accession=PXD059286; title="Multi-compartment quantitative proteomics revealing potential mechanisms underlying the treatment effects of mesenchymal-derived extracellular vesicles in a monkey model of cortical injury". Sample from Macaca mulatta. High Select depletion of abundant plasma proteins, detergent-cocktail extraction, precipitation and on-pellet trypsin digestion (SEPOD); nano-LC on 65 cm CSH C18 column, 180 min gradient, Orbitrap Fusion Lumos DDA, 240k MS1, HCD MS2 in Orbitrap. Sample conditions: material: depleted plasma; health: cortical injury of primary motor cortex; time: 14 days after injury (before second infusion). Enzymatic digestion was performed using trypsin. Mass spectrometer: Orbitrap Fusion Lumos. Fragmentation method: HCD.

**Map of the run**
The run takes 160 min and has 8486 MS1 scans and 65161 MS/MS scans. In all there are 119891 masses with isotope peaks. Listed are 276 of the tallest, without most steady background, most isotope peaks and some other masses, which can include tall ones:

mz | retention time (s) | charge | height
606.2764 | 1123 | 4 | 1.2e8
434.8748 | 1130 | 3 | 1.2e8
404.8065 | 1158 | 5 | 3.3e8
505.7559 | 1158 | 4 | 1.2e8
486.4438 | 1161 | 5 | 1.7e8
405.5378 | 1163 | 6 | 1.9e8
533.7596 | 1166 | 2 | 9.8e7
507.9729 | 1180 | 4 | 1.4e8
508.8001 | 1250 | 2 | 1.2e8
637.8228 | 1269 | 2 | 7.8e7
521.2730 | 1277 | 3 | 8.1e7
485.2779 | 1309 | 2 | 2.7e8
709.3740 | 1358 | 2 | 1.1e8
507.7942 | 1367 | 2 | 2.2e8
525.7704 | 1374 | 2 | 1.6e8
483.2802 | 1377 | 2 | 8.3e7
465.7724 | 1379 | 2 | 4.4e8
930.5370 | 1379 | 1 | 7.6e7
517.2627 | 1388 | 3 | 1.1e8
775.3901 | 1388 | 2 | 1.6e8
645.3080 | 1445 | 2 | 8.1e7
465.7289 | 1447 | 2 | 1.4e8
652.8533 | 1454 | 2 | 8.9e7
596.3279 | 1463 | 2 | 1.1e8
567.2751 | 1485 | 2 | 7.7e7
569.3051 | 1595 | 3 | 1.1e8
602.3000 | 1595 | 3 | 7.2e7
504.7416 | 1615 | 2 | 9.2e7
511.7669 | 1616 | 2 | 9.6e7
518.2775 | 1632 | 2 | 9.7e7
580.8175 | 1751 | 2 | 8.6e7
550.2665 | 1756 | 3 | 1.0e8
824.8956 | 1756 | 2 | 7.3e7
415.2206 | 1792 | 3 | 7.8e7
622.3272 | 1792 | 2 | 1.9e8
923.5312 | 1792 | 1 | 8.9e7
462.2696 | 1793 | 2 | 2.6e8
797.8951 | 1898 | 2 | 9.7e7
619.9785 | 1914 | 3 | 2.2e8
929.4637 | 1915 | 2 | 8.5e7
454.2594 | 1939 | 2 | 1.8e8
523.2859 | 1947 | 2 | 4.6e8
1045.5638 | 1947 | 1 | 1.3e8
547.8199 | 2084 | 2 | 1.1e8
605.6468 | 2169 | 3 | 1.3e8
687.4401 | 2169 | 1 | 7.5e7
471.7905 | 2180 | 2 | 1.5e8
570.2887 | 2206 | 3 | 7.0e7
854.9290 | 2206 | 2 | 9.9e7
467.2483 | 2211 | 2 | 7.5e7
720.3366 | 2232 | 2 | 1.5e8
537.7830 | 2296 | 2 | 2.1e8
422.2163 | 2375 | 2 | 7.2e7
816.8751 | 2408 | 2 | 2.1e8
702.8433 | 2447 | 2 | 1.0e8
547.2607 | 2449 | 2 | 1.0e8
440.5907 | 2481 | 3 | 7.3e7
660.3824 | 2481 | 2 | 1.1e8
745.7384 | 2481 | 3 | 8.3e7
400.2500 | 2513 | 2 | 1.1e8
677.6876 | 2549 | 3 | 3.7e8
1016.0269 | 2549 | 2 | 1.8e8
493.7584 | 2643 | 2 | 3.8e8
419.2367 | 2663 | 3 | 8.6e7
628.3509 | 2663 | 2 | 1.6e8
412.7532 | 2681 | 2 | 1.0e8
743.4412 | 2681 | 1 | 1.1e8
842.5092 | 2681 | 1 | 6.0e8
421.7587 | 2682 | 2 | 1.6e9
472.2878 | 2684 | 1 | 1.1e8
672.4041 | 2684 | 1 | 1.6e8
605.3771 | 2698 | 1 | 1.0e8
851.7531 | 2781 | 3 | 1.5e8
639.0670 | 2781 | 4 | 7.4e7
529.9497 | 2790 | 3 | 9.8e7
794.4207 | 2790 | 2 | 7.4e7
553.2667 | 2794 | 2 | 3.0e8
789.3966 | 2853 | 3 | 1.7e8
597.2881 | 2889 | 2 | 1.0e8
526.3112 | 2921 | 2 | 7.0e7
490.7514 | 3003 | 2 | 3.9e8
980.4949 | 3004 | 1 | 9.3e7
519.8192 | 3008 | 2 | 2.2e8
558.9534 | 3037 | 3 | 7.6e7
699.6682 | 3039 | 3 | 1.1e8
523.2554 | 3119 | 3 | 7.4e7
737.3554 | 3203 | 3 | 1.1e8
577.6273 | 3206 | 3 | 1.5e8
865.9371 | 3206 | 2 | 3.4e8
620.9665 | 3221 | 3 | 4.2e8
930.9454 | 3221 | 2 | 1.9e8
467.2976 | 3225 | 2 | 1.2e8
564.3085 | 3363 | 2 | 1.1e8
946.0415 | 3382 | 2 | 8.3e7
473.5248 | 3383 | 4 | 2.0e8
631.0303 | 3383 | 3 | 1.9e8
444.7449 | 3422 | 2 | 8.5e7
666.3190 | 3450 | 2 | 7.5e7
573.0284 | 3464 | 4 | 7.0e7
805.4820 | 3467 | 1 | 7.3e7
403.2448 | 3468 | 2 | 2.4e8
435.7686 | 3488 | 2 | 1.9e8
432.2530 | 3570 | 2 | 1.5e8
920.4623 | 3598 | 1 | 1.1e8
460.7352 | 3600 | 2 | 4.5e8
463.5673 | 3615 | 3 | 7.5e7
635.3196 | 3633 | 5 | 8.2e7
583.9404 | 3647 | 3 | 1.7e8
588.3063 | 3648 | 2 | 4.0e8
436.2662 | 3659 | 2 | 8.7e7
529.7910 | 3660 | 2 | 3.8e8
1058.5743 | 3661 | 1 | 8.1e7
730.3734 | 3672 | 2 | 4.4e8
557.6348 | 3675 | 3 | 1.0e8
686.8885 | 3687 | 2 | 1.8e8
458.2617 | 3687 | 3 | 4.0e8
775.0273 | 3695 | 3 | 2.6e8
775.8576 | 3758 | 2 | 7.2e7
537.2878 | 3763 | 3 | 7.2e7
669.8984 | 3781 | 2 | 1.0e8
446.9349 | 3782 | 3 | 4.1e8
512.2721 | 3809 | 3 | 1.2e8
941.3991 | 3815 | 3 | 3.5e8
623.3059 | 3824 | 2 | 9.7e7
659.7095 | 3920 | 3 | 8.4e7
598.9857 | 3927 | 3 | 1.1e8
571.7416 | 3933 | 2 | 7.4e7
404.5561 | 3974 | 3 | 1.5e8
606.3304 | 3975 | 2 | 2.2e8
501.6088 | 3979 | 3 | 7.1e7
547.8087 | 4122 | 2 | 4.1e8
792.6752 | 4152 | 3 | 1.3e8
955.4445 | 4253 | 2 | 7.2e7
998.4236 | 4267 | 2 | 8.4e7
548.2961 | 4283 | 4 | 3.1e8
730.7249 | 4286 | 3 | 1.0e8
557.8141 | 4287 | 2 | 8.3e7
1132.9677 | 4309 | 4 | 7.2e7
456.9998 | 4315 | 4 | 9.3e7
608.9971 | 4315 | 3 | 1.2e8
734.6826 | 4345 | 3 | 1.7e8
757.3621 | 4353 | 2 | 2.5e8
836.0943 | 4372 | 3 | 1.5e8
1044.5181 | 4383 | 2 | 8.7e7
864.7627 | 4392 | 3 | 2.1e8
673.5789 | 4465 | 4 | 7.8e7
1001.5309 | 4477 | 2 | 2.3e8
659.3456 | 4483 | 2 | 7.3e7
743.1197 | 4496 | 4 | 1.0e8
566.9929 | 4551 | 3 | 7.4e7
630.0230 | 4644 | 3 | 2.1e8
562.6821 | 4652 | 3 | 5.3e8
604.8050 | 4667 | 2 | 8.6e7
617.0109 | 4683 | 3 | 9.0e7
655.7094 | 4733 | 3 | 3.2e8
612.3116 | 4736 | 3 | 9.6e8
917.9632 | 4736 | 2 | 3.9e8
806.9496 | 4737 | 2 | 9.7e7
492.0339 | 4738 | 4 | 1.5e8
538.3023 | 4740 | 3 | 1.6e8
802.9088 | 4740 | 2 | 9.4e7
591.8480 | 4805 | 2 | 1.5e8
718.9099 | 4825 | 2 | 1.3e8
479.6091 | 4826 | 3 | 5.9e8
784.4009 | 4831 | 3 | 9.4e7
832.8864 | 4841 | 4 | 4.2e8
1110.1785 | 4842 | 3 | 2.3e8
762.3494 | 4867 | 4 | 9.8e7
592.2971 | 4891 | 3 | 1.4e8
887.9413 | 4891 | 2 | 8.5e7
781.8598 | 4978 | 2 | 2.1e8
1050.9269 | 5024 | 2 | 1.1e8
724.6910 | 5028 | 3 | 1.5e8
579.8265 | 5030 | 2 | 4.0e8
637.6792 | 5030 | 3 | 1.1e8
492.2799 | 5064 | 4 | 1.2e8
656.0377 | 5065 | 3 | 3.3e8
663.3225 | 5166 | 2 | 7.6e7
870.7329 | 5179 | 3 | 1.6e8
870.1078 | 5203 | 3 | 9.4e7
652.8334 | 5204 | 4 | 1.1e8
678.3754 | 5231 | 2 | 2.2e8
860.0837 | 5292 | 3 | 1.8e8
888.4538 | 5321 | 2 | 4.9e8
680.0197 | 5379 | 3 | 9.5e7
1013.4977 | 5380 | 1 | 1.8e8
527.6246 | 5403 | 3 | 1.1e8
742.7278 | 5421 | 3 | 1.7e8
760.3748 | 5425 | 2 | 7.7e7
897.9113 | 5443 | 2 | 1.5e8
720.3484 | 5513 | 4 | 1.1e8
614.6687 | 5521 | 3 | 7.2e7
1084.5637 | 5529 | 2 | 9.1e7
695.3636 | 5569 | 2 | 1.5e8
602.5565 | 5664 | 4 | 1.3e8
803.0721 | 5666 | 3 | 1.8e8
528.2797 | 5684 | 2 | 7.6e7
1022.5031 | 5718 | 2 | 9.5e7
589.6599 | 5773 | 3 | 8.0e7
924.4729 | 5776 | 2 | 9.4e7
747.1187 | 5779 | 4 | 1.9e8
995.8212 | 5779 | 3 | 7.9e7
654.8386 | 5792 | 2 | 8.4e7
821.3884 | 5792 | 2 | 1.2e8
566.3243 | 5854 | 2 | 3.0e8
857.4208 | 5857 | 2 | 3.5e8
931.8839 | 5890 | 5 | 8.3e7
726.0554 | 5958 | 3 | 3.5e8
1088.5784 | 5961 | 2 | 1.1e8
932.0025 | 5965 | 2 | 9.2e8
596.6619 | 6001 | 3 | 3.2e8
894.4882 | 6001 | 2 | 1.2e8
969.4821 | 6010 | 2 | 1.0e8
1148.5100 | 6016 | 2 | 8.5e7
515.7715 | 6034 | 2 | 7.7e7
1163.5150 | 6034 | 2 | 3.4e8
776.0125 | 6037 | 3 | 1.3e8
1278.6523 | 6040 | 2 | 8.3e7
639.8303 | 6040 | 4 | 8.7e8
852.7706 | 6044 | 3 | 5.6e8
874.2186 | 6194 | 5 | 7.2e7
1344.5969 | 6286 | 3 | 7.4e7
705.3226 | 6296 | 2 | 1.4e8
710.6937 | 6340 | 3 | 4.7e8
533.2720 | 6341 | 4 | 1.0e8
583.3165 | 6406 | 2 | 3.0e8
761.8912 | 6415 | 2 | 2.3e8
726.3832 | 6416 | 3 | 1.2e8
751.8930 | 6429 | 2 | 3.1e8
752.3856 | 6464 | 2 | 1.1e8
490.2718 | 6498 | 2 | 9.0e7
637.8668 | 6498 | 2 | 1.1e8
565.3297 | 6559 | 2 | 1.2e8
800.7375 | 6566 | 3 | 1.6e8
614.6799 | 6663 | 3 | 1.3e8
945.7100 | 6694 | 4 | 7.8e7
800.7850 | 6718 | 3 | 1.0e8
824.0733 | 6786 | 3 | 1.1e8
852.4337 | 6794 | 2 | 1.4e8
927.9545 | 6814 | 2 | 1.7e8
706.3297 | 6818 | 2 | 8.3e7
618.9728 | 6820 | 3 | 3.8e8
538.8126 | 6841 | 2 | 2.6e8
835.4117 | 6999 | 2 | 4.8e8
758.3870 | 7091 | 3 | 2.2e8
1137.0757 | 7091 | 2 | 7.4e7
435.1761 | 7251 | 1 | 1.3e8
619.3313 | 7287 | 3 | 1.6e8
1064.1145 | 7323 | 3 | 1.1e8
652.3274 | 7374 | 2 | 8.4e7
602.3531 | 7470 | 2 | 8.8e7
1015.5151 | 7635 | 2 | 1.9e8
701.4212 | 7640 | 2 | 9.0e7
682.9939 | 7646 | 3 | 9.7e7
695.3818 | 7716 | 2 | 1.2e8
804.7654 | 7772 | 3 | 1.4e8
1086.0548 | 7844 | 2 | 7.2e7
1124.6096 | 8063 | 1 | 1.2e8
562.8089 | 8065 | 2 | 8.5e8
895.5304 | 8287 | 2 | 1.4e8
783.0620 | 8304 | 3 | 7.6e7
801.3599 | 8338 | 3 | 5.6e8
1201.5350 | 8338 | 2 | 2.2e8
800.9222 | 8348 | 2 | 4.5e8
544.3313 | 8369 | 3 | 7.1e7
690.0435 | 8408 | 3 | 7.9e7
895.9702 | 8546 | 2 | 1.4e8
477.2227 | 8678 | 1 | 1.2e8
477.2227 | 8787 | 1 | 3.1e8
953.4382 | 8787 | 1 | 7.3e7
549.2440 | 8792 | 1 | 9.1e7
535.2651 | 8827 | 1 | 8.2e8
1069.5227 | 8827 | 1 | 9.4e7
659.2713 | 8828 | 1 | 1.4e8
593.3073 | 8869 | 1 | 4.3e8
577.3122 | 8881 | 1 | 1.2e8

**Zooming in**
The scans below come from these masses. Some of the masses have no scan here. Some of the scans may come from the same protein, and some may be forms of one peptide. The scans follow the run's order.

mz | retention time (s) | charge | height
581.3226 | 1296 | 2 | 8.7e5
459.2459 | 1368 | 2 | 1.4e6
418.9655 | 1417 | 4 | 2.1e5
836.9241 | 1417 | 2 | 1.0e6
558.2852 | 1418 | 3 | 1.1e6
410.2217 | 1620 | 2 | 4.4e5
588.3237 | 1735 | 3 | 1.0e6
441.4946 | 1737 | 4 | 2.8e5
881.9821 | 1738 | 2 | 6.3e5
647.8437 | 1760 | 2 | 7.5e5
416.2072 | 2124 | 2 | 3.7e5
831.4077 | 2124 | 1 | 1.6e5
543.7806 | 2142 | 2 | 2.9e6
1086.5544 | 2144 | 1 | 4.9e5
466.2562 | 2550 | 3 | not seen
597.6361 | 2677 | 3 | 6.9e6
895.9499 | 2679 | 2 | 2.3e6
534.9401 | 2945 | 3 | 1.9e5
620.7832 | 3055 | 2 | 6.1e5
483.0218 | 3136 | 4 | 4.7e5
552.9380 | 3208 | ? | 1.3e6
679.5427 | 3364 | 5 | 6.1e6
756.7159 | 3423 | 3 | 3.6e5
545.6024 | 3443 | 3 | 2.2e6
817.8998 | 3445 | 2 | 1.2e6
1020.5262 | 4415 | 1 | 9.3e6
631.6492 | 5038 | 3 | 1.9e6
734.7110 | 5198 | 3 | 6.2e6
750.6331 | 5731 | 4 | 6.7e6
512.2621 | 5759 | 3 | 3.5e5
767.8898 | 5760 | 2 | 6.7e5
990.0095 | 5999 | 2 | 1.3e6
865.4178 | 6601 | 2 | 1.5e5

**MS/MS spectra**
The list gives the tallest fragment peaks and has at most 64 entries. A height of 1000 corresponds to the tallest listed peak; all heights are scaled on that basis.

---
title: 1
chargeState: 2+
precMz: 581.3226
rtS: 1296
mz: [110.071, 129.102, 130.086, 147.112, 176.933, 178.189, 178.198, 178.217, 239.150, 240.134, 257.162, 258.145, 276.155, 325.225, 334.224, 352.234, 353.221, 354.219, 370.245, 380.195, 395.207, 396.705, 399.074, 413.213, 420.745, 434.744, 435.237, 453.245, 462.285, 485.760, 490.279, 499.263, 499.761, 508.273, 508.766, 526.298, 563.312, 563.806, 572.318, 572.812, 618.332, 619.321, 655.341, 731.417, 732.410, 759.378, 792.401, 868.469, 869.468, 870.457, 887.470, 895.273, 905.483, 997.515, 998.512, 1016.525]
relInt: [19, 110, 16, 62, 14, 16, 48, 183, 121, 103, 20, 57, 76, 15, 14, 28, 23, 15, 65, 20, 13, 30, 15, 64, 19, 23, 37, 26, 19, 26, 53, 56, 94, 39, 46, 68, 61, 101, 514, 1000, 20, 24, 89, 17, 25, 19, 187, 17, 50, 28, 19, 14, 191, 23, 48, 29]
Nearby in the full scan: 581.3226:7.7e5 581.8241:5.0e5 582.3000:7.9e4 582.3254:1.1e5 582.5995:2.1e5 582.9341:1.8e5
Match: QKLHELHEK, high, 99%
What each peak is:
y1 147.112
y2 276.155
y3 413.213
y4 526.298
y5 655.341
y6 792.401
y6^2+ 396.705
y7 905.483
y7^2+ 453.245
b2 257.162
b3 370.245
b8^2+ 508.273
y1-H2O 129.102
y1-NH3 130.086
y2-H2O 258.145
y3-H2O 395.207
y7-H2O 887.470
b2-H2O 239.150
b2-NH3 240.134
b3-H2O 352.234
b3-NH3 353.221
b4-NH3 490.279
b5-H2O 618.332
b5-NH3 619.321
b6-H2O 731.417
b6-NH3 732.410
b7-H2O 868.469
b7-NH3 869.468
b7-H2O^2+ 434.744
b7-NH3^2+ 435.237
b8-H2O 997.515
b8-NH3 998.512
b8-H2O^2+ 499.263
b8-NH3^2+ 499.761
p-H2O^2+ 572.318
p-NH3^2+ 572.812
int(LHE) 380.195
imm. H 110.071

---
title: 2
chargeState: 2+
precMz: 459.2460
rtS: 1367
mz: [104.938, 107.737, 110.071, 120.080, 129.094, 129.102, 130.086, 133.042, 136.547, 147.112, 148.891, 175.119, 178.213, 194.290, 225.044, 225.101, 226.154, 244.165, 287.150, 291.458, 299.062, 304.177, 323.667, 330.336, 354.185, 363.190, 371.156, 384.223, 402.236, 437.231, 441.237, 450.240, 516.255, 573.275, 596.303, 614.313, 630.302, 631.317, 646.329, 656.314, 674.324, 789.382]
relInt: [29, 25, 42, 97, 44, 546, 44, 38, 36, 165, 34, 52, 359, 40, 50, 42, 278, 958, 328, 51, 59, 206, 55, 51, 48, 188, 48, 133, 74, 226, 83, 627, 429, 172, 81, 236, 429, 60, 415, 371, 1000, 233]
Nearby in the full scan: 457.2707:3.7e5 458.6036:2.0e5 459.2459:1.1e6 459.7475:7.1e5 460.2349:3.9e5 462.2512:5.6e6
Match: FRPDGTPK, high, 99%
What each peak is:
y1 147.112
y2 244.165
y4 402.236
y6 614.313
b2 304.177
b4 516.255
b5 573.275
b6 674.324
y1-H2O 129.102
y1-NH3 130.086
y2-H2O 226.154
y4-H2O 384.223
y6-H2O 596.303
b2-NH3 287.150
b6-H2O 656.314
a6 646.329
p-H2O^2+ 450.240
int(PDGT) 371.156
imm. F 120.080

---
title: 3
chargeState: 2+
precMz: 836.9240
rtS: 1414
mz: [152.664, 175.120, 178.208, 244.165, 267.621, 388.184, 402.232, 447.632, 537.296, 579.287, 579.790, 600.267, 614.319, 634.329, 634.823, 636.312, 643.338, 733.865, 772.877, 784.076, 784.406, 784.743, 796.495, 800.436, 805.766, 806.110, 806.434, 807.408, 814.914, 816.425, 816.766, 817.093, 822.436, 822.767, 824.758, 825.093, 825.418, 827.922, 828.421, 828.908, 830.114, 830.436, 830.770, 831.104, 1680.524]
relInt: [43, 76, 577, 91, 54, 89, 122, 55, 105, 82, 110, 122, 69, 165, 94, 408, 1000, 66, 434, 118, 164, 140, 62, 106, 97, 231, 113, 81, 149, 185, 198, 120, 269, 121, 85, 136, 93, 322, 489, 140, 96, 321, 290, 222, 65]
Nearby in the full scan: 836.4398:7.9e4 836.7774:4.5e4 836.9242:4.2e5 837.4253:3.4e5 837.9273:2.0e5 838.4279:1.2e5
Relative to scan 2, the neutral mass is about 755.36 Da heavier. Shared peaks include that scan's y2, y4 and y6.
Match: SGKDPDRFRPDGTPK, fairly high, 90%
What each peak is:
y2 244.165
y4 402.232
y6 614.319
y9^2+ 537.296
y11^2+ 643.338
b4 388.184
b6 600.267
b11^2+ 636.312
y11-H2O^2+ 634.329
y11-NH3^2+ 634.823
y14-H2O^2+ 784.406
p-H2O^2+ 827.922
p-NH3^2+ 828.421

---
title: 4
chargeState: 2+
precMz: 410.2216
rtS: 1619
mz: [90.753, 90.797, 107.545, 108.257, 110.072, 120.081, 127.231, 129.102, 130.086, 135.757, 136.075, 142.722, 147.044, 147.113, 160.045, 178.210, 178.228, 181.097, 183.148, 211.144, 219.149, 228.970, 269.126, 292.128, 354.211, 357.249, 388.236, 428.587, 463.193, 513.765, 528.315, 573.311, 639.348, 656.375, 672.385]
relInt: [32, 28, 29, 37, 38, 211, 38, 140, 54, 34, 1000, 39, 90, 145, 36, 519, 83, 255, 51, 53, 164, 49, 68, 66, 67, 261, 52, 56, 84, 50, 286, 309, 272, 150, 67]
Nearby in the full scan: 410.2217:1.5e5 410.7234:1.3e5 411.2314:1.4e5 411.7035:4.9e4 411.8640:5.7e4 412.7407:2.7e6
Match: YQGNPLK, fairly high, 95%
What each peak is:
y1 147.113
y3 357.249
y5 528.315
y6 656.375
b2 292.128
b4 463.193
y1-H2O 129.102
y1-NH3 130.086
y6-NH3 639.348
int(PL-CO) 183.148
int(PL) 211.144
int(GNP) 269.126
imm. Y 136.075

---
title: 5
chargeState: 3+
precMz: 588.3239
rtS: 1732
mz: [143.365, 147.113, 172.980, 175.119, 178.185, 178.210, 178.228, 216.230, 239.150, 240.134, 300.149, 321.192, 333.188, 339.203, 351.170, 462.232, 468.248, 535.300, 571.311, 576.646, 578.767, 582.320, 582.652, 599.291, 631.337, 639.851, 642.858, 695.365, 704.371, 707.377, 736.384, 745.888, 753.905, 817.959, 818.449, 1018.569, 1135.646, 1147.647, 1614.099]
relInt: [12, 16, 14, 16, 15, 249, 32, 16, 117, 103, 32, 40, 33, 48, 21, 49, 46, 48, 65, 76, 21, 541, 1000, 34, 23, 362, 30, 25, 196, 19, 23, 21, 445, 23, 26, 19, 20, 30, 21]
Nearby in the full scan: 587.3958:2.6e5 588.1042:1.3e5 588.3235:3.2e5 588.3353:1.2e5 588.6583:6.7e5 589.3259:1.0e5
Match: QKVEPLRAELHEGTR, high, 99%
What each peak is:
y1 175.119
y3 333.188
y4 462.232
y5 599.291
y5^2+ 300.149
y11^2+ 639.851
y12^2+ 704.371
y13^2+ 753.905
y14^2+ 817.959
b5 582.320
y11-NH3^2+ 631.337
y12-H2O^2+ 695.365
b2-H2O 239.150
b2-NH3 240.134
b3-NH3 339.203
b4-NH3 468.248
b10-NH3 1147.647
b11-NH3^2+ 642.858
b12-NH3^2+ 707.377
p-NH3^3+ 582.652

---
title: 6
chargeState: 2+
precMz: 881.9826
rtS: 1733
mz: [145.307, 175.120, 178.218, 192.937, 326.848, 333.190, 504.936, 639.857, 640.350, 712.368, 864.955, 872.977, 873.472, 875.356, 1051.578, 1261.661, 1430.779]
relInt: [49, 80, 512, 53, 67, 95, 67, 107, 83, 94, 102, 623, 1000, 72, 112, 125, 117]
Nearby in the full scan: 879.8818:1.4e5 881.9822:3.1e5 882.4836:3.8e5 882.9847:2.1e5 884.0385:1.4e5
The same neutral mass as scan 5, in a different charge state and at about the same time. Recurring here: scan 5's y1, y3 and y11^2+.
Match: QKVEPLRAELHEGTR, fairly high, 90%
What each peak is:
y1 175.120
y3 333.190
y6 712.368
y11^2+ 639.857
b9 1051.578
b12 1430.779
y11-NH3 1261.661
p-H2O^2+ 872.977
p-NH3^2+ 873.472

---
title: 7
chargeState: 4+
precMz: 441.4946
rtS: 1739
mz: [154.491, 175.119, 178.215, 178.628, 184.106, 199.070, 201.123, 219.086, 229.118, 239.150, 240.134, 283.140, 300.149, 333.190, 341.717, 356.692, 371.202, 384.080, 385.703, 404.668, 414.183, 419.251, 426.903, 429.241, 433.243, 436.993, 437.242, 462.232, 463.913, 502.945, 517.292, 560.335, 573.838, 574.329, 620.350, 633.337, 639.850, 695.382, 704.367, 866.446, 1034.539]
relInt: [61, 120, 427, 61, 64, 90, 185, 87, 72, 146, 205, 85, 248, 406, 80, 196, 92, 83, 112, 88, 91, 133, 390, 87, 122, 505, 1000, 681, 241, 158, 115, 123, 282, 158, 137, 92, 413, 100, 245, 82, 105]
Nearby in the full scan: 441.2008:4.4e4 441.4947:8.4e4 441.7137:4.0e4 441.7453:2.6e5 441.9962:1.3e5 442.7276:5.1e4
The same neutral mass as scan 5, in a different charge state and at about the same time. The peaks in common include scan 5's y1, y3, y4, y5^2+, y11^2+ and y12^2+.
Match: QKVEPLRAELHEGTR, high, 99%
What each peak is:
y1 175.119
y3 333.190
y4 462.232
y5^2+ 300.149
y6^2+ 356.692
y11^2+ 639.850
y11^3+ 426.903
y12^2+ 704.367
y13^3+ 502.945
b2-H2O 239.150
b2-NH3 240.134
b9-H2O^2+ 517.292
b10-H2O^2+ 573.838
b10-NH3^2+ 574.329
p-H2O^4+ 436.993
p-NH3^4+ 437.242
int(VE-CO) 201.123
int(VE) 229.118

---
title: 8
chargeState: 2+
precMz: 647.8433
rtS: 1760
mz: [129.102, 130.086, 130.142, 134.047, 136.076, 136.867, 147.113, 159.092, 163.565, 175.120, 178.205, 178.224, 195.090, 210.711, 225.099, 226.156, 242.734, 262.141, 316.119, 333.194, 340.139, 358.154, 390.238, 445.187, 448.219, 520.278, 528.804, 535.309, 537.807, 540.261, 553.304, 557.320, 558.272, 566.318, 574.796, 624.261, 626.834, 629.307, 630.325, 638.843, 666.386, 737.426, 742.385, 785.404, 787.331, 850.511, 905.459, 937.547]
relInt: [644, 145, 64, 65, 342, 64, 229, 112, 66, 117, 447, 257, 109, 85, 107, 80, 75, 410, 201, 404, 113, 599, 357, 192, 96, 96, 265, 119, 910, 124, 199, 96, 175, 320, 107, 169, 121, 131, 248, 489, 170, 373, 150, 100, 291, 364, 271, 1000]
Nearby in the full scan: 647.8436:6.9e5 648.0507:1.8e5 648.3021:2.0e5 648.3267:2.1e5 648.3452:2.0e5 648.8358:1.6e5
Match: YGHSLALYKDK, high, 99%
What each peak is:
y1 147.113
y2 262.141
y3 390.238
y4 553.304
y5 666.386
y6 737.426
y7 850.511
y8 937.547
y9^2+ 537.807
y10^2+ 566.318
b3 358.154
b4 445.187
b5 558.272
b6 629.307
b7 742.385
b8 905.459
b10^2+ 574.796
y1-H2O 129.102
y1-NH3 130.086
y9-H2O^2+ 528.804
b3-H2O 340.139
b5-H2O 540.261
p-H2O^2+ 638.843
int(GH) 195.090
int(HS) 225.099
int(LYKD) 520.278
imm. Y 136.076

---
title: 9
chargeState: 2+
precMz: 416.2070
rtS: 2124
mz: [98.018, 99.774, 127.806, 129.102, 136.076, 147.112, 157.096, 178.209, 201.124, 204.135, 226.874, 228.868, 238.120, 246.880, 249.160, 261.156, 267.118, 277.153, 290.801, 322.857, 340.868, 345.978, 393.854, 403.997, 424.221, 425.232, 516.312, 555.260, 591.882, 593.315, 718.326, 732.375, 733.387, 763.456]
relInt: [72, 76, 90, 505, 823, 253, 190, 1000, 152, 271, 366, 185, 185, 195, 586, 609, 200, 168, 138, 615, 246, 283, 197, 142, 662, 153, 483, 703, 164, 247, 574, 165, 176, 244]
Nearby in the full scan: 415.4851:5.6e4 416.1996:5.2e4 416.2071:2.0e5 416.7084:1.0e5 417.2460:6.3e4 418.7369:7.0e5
Match: IYMYGGK, high, 99%
What each peak is:
y1 147.112
y2 204.135
y3 261.156
y4 424.221
y5 555.260
y6 718.326
b2 277.153
y1-H2O 129.102
a2 249.160
imm. Y 136.076

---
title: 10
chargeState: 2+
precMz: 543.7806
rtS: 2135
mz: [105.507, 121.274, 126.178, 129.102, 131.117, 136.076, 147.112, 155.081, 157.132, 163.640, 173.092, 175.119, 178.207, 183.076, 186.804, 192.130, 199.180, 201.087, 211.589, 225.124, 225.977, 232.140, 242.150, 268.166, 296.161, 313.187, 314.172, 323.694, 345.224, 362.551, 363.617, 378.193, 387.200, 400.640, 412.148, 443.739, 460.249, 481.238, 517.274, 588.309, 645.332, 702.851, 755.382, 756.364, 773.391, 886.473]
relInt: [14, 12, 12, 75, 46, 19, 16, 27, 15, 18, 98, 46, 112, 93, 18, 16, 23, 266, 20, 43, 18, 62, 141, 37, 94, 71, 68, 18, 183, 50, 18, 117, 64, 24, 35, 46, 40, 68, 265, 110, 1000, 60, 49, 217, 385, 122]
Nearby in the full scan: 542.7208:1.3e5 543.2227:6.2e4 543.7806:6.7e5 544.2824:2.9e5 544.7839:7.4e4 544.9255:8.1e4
Match: EALQGAGDLGR, high, 99%
What each peak is:
y1 175.119
y2 232.140
y3 345.224
y4 460.249
y5 517.274
y6 588.309
y7 645.332
y8 773.391
y8^2+ 387.200
y9 886.473
y9^2+ 443.739
b2 201.087
b3 314.172
y8-H2O 755.382
y8-NH3 756.364
y8-H2O^2+ 378.193
b2-H2O 183.076
b3-H2O 296.161
b5-H2O 481.238
a2 173.092
int(LQ) 242.150
int(ALQ) 313.187

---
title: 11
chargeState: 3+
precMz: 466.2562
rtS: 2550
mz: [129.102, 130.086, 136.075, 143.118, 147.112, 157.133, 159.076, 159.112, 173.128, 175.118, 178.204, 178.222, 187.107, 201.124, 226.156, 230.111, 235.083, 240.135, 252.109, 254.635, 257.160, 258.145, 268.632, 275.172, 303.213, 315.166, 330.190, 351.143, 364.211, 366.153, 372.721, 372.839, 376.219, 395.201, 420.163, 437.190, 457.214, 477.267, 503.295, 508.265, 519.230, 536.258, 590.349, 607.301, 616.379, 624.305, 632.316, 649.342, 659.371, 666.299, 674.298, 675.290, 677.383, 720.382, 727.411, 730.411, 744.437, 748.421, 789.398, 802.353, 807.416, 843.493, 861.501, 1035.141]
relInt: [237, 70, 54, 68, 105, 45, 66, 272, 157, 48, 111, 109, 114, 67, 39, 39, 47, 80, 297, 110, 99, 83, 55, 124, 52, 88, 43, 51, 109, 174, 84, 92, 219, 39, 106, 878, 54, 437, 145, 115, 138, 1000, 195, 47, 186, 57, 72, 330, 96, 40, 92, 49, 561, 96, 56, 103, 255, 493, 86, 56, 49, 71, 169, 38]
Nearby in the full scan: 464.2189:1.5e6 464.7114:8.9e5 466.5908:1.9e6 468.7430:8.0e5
Match: NHNAVLASLTTQK, high, 99%
What each peak is:
y1 147.112
y2 275.172
y3 376.219
y4 477.267
y5 590.349
y6 677.383
y7 748.421
y8 861.501
b2 252.109
b3 366.153
b4 437.190
b5 536.258
b5^2+ 268.632
b6 649.342
b7 720.382
b8 807.416
y1-H2O 129.102
y1-NH3 130.086
y2-H2O 257.160
y2-NH3 258.145
y6-H2O 659.371
y6-H2O^2+ 330.190
y7-H2O 730.411
y8-H2O 843.493
b2-NH3 235.083
b4-NH3 420.163
b5-NH3 519.230
b6-NH3 632.316
b8-H2O 789.398
b8-H2O^2+ 395.201
a5 508.265
int(AS) 159.076
int(SL-CO) 173.128
int(SL) 201.124
int(TQ) 230.111
Likely co-fragmented peptide: SVQLAEKR [z=2] - y1 175.118, b2 187.107, y2 303.213, b3 315.166, y4 503.295, y5 616.379, y6 744.437

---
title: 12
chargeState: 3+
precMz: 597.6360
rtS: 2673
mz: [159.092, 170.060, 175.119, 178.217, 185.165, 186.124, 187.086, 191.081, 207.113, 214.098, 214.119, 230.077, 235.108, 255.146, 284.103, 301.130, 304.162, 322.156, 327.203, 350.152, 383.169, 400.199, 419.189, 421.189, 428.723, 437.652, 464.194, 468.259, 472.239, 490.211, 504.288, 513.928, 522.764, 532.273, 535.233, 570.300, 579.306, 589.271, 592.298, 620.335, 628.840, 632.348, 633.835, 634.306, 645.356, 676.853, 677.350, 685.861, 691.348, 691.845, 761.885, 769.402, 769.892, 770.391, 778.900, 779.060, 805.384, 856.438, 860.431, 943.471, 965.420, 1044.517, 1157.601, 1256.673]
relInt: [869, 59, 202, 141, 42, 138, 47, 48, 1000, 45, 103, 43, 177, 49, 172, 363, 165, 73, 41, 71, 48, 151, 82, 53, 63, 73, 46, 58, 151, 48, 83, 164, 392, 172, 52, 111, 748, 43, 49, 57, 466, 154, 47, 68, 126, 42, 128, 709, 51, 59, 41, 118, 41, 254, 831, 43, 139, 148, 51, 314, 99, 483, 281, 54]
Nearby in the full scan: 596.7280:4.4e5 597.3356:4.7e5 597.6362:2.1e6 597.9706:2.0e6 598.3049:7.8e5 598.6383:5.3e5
Match: AYWNVLTSSHQNSKR, high, 99%
What each peak is:
y1 175.119
y4 504.288
y5 632.348
y6 769.402
y7 856.438
y7^2+ 428.723
y8 943.471
y8^2+ 472.239
y9 1044.517
y9^2+ 522.764
y10 1157.601
y10^2+ 579.306
y11 1256.673
y11^2+ 628.840
y12^2+ 685.861
y13^2+ 778.900
y14^2+ 860.431
b2 235.108
b3 421.189
b4 535.233
y10-H2O^2+ 570.300
y12-H2O^2+ 676.853
y12-NH3^2+ 677.350
y13-H2O^2+ 769.892
y13-NH3^2+ 770.391
a2 207.113
int(NV-CO) 186.124
int(NV) 214.119
int(WN) 301.130
int(YW-CO) 322.156
int(NVL) 327.203
int(YW) 350.152
int(WNV) 400.199
int(YWN) 464.194
imm. W 159.092

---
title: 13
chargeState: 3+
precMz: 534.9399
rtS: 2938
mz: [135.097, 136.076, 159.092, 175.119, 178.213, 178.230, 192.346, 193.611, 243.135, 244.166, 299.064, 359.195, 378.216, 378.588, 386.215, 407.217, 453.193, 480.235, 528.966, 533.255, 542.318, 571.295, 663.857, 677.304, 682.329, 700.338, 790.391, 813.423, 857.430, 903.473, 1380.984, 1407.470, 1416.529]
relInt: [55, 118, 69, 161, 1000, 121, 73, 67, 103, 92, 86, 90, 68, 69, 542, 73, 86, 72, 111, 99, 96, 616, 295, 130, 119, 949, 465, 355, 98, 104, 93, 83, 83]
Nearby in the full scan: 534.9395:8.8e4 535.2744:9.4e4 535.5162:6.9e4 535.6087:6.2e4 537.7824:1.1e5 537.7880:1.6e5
Match: TKC[Carbamidomethyl]TWLIEGQPNR, high, 99%
What each peak is:
y1 175.119
y3 386.215
y3^2+ 193.611
y5 571.295
y6 700.338
y7 813.423
y7^2+ 407.217
b5 677.304
b6 790.391
b7 903.473
y6-H2O 682.329
int(IE) 243.135
imm. W 159.092

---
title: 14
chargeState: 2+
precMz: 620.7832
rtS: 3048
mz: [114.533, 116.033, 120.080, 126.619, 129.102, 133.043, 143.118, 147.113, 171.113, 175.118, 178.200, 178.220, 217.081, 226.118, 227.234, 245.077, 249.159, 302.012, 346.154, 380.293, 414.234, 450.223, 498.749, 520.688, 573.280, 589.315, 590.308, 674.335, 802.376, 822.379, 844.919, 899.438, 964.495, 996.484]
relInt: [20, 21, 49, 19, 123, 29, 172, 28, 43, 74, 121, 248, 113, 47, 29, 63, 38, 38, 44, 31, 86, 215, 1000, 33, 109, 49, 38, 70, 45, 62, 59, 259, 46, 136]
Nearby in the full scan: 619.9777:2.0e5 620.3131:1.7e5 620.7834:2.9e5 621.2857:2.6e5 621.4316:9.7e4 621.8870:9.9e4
Match: DEPPQTPWDR, high, 99%
What each peak is:
y1 175.118
y4 573.280
y5 674.335
y6 802.376
y7 899.438
y7^2+ 450.223
y8 996.484
y8^2+ 498.749
b2 245.077
a2 217.081
int(PQ) 226.118

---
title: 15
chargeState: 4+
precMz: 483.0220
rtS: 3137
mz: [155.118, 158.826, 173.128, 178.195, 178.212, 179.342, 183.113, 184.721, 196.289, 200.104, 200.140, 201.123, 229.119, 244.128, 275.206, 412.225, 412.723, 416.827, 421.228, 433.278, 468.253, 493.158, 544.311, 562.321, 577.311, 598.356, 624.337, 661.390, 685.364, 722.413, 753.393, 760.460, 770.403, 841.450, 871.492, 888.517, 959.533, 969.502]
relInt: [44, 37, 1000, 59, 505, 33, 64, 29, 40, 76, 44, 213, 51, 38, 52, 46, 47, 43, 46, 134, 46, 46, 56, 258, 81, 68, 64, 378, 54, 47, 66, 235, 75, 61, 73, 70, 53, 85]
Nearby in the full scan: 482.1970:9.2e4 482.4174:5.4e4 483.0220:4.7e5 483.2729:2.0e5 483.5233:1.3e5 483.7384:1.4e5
Match: unknown

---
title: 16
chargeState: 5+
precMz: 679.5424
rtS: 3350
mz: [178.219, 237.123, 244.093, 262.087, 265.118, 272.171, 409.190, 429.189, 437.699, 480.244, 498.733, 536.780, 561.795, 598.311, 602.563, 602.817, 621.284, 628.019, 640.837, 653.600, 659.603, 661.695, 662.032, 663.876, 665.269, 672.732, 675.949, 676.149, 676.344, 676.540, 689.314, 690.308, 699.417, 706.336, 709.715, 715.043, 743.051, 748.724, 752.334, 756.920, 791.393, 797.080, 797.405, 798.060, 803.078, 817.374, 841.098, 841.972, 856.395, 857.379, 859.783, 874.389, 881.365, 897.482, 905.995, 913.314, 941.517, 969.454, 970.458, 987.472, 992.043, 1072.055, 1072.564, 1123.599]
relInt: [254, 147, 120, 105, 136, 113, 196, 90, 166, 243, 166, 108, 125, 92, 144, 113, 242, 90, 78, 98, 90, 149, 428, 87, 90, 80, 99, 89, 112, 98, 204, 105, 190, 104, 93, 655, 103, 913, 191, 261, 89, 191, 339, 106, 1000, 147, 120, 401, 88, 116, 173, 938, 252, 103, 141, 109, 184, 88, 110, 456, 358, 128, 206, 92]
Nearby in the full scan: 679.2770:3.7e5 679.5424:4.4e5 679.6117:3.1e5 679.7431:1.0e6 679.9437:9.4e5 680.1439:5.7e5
Match: not identified

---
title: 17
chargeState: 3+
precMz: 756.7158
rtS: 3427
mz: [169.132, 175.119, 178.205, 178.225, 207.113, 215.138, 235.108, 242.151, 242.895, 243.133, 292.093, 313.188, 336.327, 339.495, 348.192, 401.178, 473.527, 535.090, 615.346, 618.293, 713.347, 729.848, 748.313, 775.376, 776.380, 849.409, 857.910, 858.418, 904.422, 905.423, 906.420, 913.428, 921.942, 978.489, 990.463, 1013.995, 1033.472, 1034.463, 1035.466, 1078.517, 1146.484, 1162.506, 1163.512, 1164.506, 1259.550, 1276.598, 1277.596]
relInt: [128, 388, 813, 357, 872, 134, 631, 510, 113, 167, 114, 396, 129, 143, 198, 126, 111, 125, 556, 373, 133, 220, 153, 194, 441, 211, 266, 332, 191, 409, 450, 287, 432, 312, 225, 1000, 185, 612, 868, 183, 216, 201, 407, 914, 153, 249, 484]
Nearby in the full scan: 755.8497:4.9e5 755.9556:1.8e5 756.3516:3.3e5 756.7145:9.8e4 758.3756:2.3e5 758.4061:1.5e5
Match: IQALQQQADEAEDRAQGLQR, fairly high, 90%
What each peak is:
y1 175.119
y13^2+ 729.848
y15^2+ 857.910
y16^2+ 921.942
y17^2+ 978.489
y18^2+ 1013.995
b2 242.151
b3 313.188
y15-NH3^2+ 849.409
y16-NH3^2+ 913.428
int(EDR) 401.178
y15^2+ isotope 858.418
Likely co-fragmented peptide: AYLEEEC[Carbamidomethyl]PETLR [z=2] - b2 235.108, b3 348.192, y5 615.346, y6 775.376, y7 904.422, y9 1162.506

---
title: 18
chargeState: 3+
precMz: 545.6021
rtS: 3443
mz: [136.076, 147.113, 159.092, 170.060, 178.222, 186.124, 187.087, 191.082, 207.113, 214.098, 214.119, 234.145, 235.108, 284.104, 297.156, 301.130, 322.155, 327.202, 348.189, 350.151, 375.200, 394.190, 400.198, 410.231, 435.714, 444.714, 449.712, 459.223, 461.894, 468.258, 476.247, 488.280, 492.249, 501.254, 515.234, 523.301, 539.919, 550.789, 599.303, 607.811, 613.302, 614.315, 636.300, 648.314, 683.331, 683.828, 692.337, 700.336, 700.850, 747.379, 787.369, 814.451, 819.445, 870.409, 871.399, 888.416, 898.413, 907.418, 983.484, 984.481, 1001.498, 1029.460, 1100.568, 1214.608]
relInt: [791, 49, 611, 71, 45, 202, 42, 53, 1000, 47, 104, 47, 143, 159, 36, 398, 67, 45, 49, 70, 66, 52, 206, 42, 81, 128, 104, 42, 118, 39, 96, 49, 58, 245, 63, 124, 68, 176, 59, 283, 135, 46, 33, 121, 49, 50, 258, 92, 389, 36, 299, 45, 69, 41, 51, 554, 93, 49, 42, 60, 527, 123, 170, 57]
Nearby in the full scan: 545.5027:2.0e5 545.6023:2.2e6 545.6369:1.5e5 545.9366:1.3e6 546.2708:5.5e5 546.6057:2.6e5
Relative to scan 12, this peptide measures about 156.10 Da lighter. Shared peaks include that scan's b2. Shifted by that mass: that scan's y4 to 348.189 (y3 here), y5 to 476.247 (y4 here), y6 to 613.302 (y5 here), y7 to 700.336 (y6 here), y8 to 787.369 (y7 here).
Match: AYWNVLTSSHQNSK, high, 99%
What each peak is:
y1 147.113
y2 234.145
y3 348.189
y4 476.247
y5 613.302
y6 700.336
y7 787.369
y7^2+ 394.190
y8 888.416
y8^2+ 444.714
y9 1001.498
y9^2+ 501.254
y10 1100.568
y10^2+ 550.789
y11 1214.608
y11^2+ 607.811
y12^2+ 700.850
b2 235.108
b6 747.379
y4-NH3 459.223
y8-H2O 870.409
y8-NH3 871.399
y9-H2O 983.484
y9-NH3 984.481
y9-H2O^2+ 492.249
y11-NH3^2+ 599.303
a2 207.113
p-NH3^3+ 539.919
int(NV-CO) 186.124
int(NV) 214.119
int(WN) 301.130
int(YW-CO) 322.155
int(NVL) 327.202
int(YW) 350.151
int(WNV) 400.198
imm. Y 136.076
imm. W 159.092

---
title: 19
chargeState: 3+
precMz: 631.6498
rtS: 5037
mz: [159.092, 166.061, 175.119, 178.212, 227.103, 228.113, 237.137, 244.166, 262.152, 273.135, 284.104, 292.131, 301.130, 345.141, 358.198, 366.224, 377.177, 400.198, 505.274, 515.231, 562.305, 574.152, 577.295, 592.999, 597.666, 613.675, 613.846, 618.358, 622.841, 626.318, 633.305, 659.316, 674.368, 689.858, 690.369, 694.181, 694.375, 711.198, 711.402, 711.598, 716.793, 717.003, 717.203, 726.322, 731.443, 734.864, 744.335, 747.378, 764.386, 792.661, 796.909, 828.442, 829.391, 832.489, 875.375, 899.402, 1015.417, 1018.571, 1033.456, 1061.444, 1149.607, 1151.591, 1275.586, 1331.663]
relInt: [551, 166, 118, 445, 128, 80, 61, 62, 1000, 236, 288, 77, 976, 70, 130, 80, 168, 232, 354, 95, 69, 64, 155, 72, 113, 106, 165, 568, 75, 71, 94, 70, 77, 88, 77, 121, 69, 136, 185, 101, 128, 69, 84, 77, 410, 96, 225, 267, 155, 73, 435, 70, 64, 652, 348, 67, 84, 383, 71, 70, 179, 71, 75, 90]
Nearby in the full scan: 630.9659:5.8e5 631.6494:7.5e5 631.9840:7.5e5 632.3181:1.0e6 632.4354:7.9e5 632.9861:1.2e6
Match: YHVDTQMWTILKDSR, high, 99%
What each peak is:
y1 175.119
y2 262.152
y3 377.177
y4 505.274
y5 618.358
y6 731.443
y6^2+ 366.224
y7 832.489
y8 1018.571
y9 1149.607
y11^2+ 689.858
y12^2+ 747.378
y13^2+ 796.909
y14^3+ 577.295
b2 301.130
b3 400.198
b4 515.231
b6 744.335
b7 875.375
b8 1061.444
b10 1275.586
b6-H2O 726.322
a2 273.135
a8 1033.456
int(HV) 237.137
int(DTQ) 345.141
imm. W 159.092

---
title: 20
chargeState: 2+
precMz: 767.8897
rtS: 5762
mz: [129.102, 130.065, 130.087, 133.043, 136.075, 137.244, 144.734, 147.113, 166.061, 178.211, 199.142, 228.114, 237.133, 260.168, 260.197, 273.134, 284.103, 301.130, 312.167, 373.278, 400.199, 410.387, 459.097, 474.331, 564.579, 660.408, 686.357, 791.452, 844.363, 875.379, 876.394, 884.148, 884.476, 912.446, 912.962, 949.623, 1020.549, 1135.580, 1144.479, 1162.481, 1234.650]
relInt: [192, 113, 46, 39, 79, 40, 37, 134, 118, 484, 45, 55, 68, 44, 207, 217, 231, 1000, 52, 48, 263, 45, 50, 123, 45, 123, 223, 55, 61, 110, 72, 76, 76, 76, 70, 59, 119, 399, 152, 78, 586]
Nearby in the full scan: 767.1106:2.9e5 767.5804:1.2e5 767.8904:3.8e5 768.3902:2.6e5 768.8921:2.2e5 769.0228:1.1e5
Against scan 19, the neutral mass is about 358.16 Da lighter. The peaks in common include that scan's b2, b3 and b7. Moved by the same mass: scan 19's y4 to 147.113 (y1 here), y5 to 260.197 (y2 here), y6 to 373.278 (y3 here), y7 to 474.331 (y4 here), y8 to 660.408 (y5 here).
Match: YHVDTQMWTILK, high, 99%
What each peak is:
y1 147.113
y2 260.197
y3 373.278
y4 474.331
y5 660.408
y6 791.452
y8 1020.549
y9 1135.580
y10 1234.650
y11^2+ 686.357
b2 301.130
b3 400.199
b7 875.379
b9 1162.481
y1-H2O 129.102
y1-NH3 130.087
b9-H2O 1144.479
a2 273.134
int(HV) 237.133
imm. Y 136.075

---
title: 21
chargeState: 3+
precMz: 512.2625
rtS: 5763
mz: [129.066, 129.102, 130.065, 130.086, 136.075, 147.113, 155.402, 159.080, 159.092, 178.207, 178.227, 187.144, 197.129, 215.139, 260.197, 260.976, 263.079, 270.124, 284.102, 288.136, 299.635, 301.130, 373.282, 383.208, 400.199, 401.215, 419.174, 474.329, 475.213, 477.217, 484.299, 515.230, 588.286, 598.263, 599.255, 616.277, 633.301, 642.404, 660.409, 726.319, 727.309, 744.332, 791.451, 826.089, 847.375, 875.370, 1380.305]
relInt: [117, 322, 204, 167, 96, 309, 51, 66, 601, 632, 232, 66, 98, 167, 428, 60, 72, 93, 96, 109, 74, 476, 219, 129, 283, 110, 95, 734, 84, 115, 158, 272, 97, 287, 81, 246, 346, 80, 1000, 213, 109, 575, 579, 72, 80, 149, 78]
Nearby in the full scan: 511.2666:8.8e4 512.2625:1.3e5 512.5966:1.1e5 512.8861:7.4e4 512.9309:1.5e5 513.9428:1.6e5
The same neutral mass as scan 20, in a different charge state and at about the same time. Shared peaks include scan 20's b3, b7, y1, y2, y3, y4, y5 and y6.
Match: YHVDTQMWTILK, high, 99%
What each peak is:
y1 147.113
y2 260.197
y3 373.282
y3^2+ 187.144
y4 474.329
y5 660.409
y6 791.451
b2 301.130
b3 400.199
b4 515.230
b5 616.277
b6 744.332
b7 875.370
y1-H2O 129.102
y1-NH3 130.086
y5-H2O 642.404
b5-H2O 598.263
b5-H2O^2+ 299.635
b6-H2O 726.319
b6-NH3 727.309
a7 847.375
int(TI-H2O) 197.129
int(TI) 215.139
int(WT-H2O) 270.124
int(WT) 288.136
int(MWT) 419.174
imm. Y 136.075
imm. W 159.092

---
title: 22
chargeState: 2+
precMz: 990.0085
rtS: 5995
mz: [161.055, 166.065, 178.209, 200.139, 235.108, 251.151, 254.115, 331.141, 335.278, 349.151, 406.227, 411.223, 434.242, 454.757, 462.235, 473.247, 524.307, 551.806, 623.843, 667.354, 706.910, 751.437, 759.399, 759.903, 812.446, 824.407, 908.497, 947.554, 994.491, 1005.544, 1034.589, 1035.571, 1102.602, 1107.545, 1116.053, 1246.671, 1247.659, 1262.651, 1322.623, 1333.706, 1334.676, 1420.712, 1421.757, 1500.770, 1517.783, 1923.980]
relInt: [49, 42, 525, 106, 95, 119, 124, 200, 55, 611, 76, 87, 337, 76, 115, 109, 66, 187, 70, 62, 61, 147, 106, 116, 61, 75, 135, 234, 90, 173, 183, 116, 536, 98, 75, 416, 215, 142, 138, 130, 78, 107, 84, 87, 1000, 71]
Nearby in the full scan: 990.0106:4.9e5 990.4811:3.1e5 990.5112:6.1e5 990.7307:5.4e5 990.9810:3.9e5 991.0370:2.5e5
Match: FSNIPSSPDSPVGGIITYK, high, 99%
What each peak is:
y3 411.223
y4 524.307
y7 751.437
y9 947.554
y10 1034.589
y12 1246.671
y12^2+ 623.843
y13 1333.706
y13^2+ 667.354
y15 1517.783
y15^2+ 759.399
b2 235.108
b3 349.151
b4 462.235
y15-NH3 1500.770
b3-H2O 331.141
a4 434.242
y15^2+ isotope 759.903

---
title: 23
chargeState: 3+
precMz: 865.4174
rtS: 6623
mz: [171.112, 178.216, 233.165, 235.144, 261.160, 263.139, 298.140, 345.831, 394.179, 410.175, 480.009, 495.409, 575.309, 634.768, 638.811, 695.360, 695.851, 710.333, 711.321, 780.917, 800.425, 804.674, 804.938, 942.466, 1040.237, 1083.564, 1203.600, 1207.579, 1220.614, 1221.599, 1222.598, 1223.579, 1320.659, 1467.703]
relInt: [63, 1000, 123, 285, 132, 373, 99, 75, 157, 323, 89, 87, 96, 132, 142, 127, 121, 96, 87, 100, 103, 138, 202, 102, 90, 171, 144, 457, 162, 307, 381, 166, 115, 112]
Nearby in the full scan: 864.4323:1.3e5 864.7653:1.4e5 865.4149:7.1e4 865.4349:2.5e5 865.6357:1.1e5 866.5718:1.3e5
Match: unassigned

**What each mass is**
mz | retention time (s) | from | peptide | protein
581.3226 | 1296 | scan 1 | QKLHELHEK | APOA1
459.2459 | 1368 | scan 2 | FRPDGTPK | SAA4
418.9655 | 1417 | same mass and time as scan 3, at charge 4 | SGKDPDRFRPDGTPK | SAA4
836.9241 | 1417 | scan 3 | SGKDPDRFRPDGTPK | SAA4
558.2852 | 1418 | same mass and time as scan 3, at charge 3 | SGKDPDRFRPDGTPK | SAA4
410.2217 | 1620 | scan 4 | YQGNPLK | ATRN
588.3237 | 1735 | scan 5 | QKVEPLRAELHEGTR | APOA1
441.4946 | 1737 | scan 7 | QKVEPLRAELHEGTR | APOA1
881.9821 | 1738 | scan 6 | QKVEPLRAELHEGTR | APOA1
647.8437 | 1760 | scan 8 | YGHSLALYKDK | ATRN
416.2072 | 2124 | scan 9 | IYMYGGK | ATRN
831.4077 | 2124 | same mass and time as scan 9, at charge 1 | IYMYGGK | ATRN
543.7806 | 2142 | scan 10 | EALQGAGDLGR | SAA4
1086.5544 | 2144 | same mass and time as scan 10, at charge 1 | EALQGAGDLGR | SAA4
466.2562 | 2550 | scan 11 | NHNAVLASLTTQK | ATRN
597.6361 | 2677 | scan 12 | AYWNVLTSSHQNSKR | SAA4
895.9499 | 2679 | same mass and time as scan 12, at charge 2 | AYWNVLTSSHQNSKR | SAA4
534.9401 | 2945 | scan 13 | TKC[Carbamidomethyl]TWLIEGQPNR | ATRN
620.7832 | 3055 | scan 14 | DEPPQTPWDR | APOA1
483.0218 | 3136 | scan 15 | unknown | -
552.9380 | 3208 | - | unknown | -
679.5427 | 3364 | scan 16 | unknown | -
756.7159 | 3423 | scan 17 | IQALQQQADEAEDRAQGLQR | Tropomyosin alpha-4 chain (A0A5F8APT4)
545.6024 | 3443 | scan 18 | AYWNVLTSSHQNSK | SAA4
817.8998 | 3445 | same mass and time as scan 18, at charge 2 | AYWNVLTSSHQNSK | SAA4
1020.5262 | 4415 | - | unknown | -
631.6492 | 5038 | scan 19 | YHVDTQMWTILKDSR | ATRN
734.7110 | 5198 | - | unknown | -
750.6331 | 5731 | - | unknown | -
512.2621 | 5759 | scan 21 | YHVDTQMWTILK | ATRN
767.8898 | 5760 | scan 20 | YHVDTQMWTILK | ATRN
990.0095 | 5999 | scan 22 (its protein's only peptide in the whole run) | FSNIPSSPDSPVGGIITYK | ADGRF5 (rests on one peptide)
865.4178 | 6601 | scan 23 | unknown | -

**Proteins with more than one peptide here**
- Scans 1, 5, 6, 7 and 14: 3 peptides of Apolipoprotein A-I (APOA1, F7FQM7). These scans cover residues 25-34 and 141-164 of its 267 residues.
- Scans 2, 3, 10, 12 and 18: 5 peptides of Serum amyloid A protein (SAA4, F6V9Q5). These scans cover residues 27-52 and 114-128 of its 130 residues.
- Scans 4, 8, 9, 11, 13, 19, 20 and 21: 7 peptides of Attractin (ATRN, F6X837). These scans cover residues 157-169, 394-411, 538-552, 819-831 and 1147-1153 of its 1430 residues.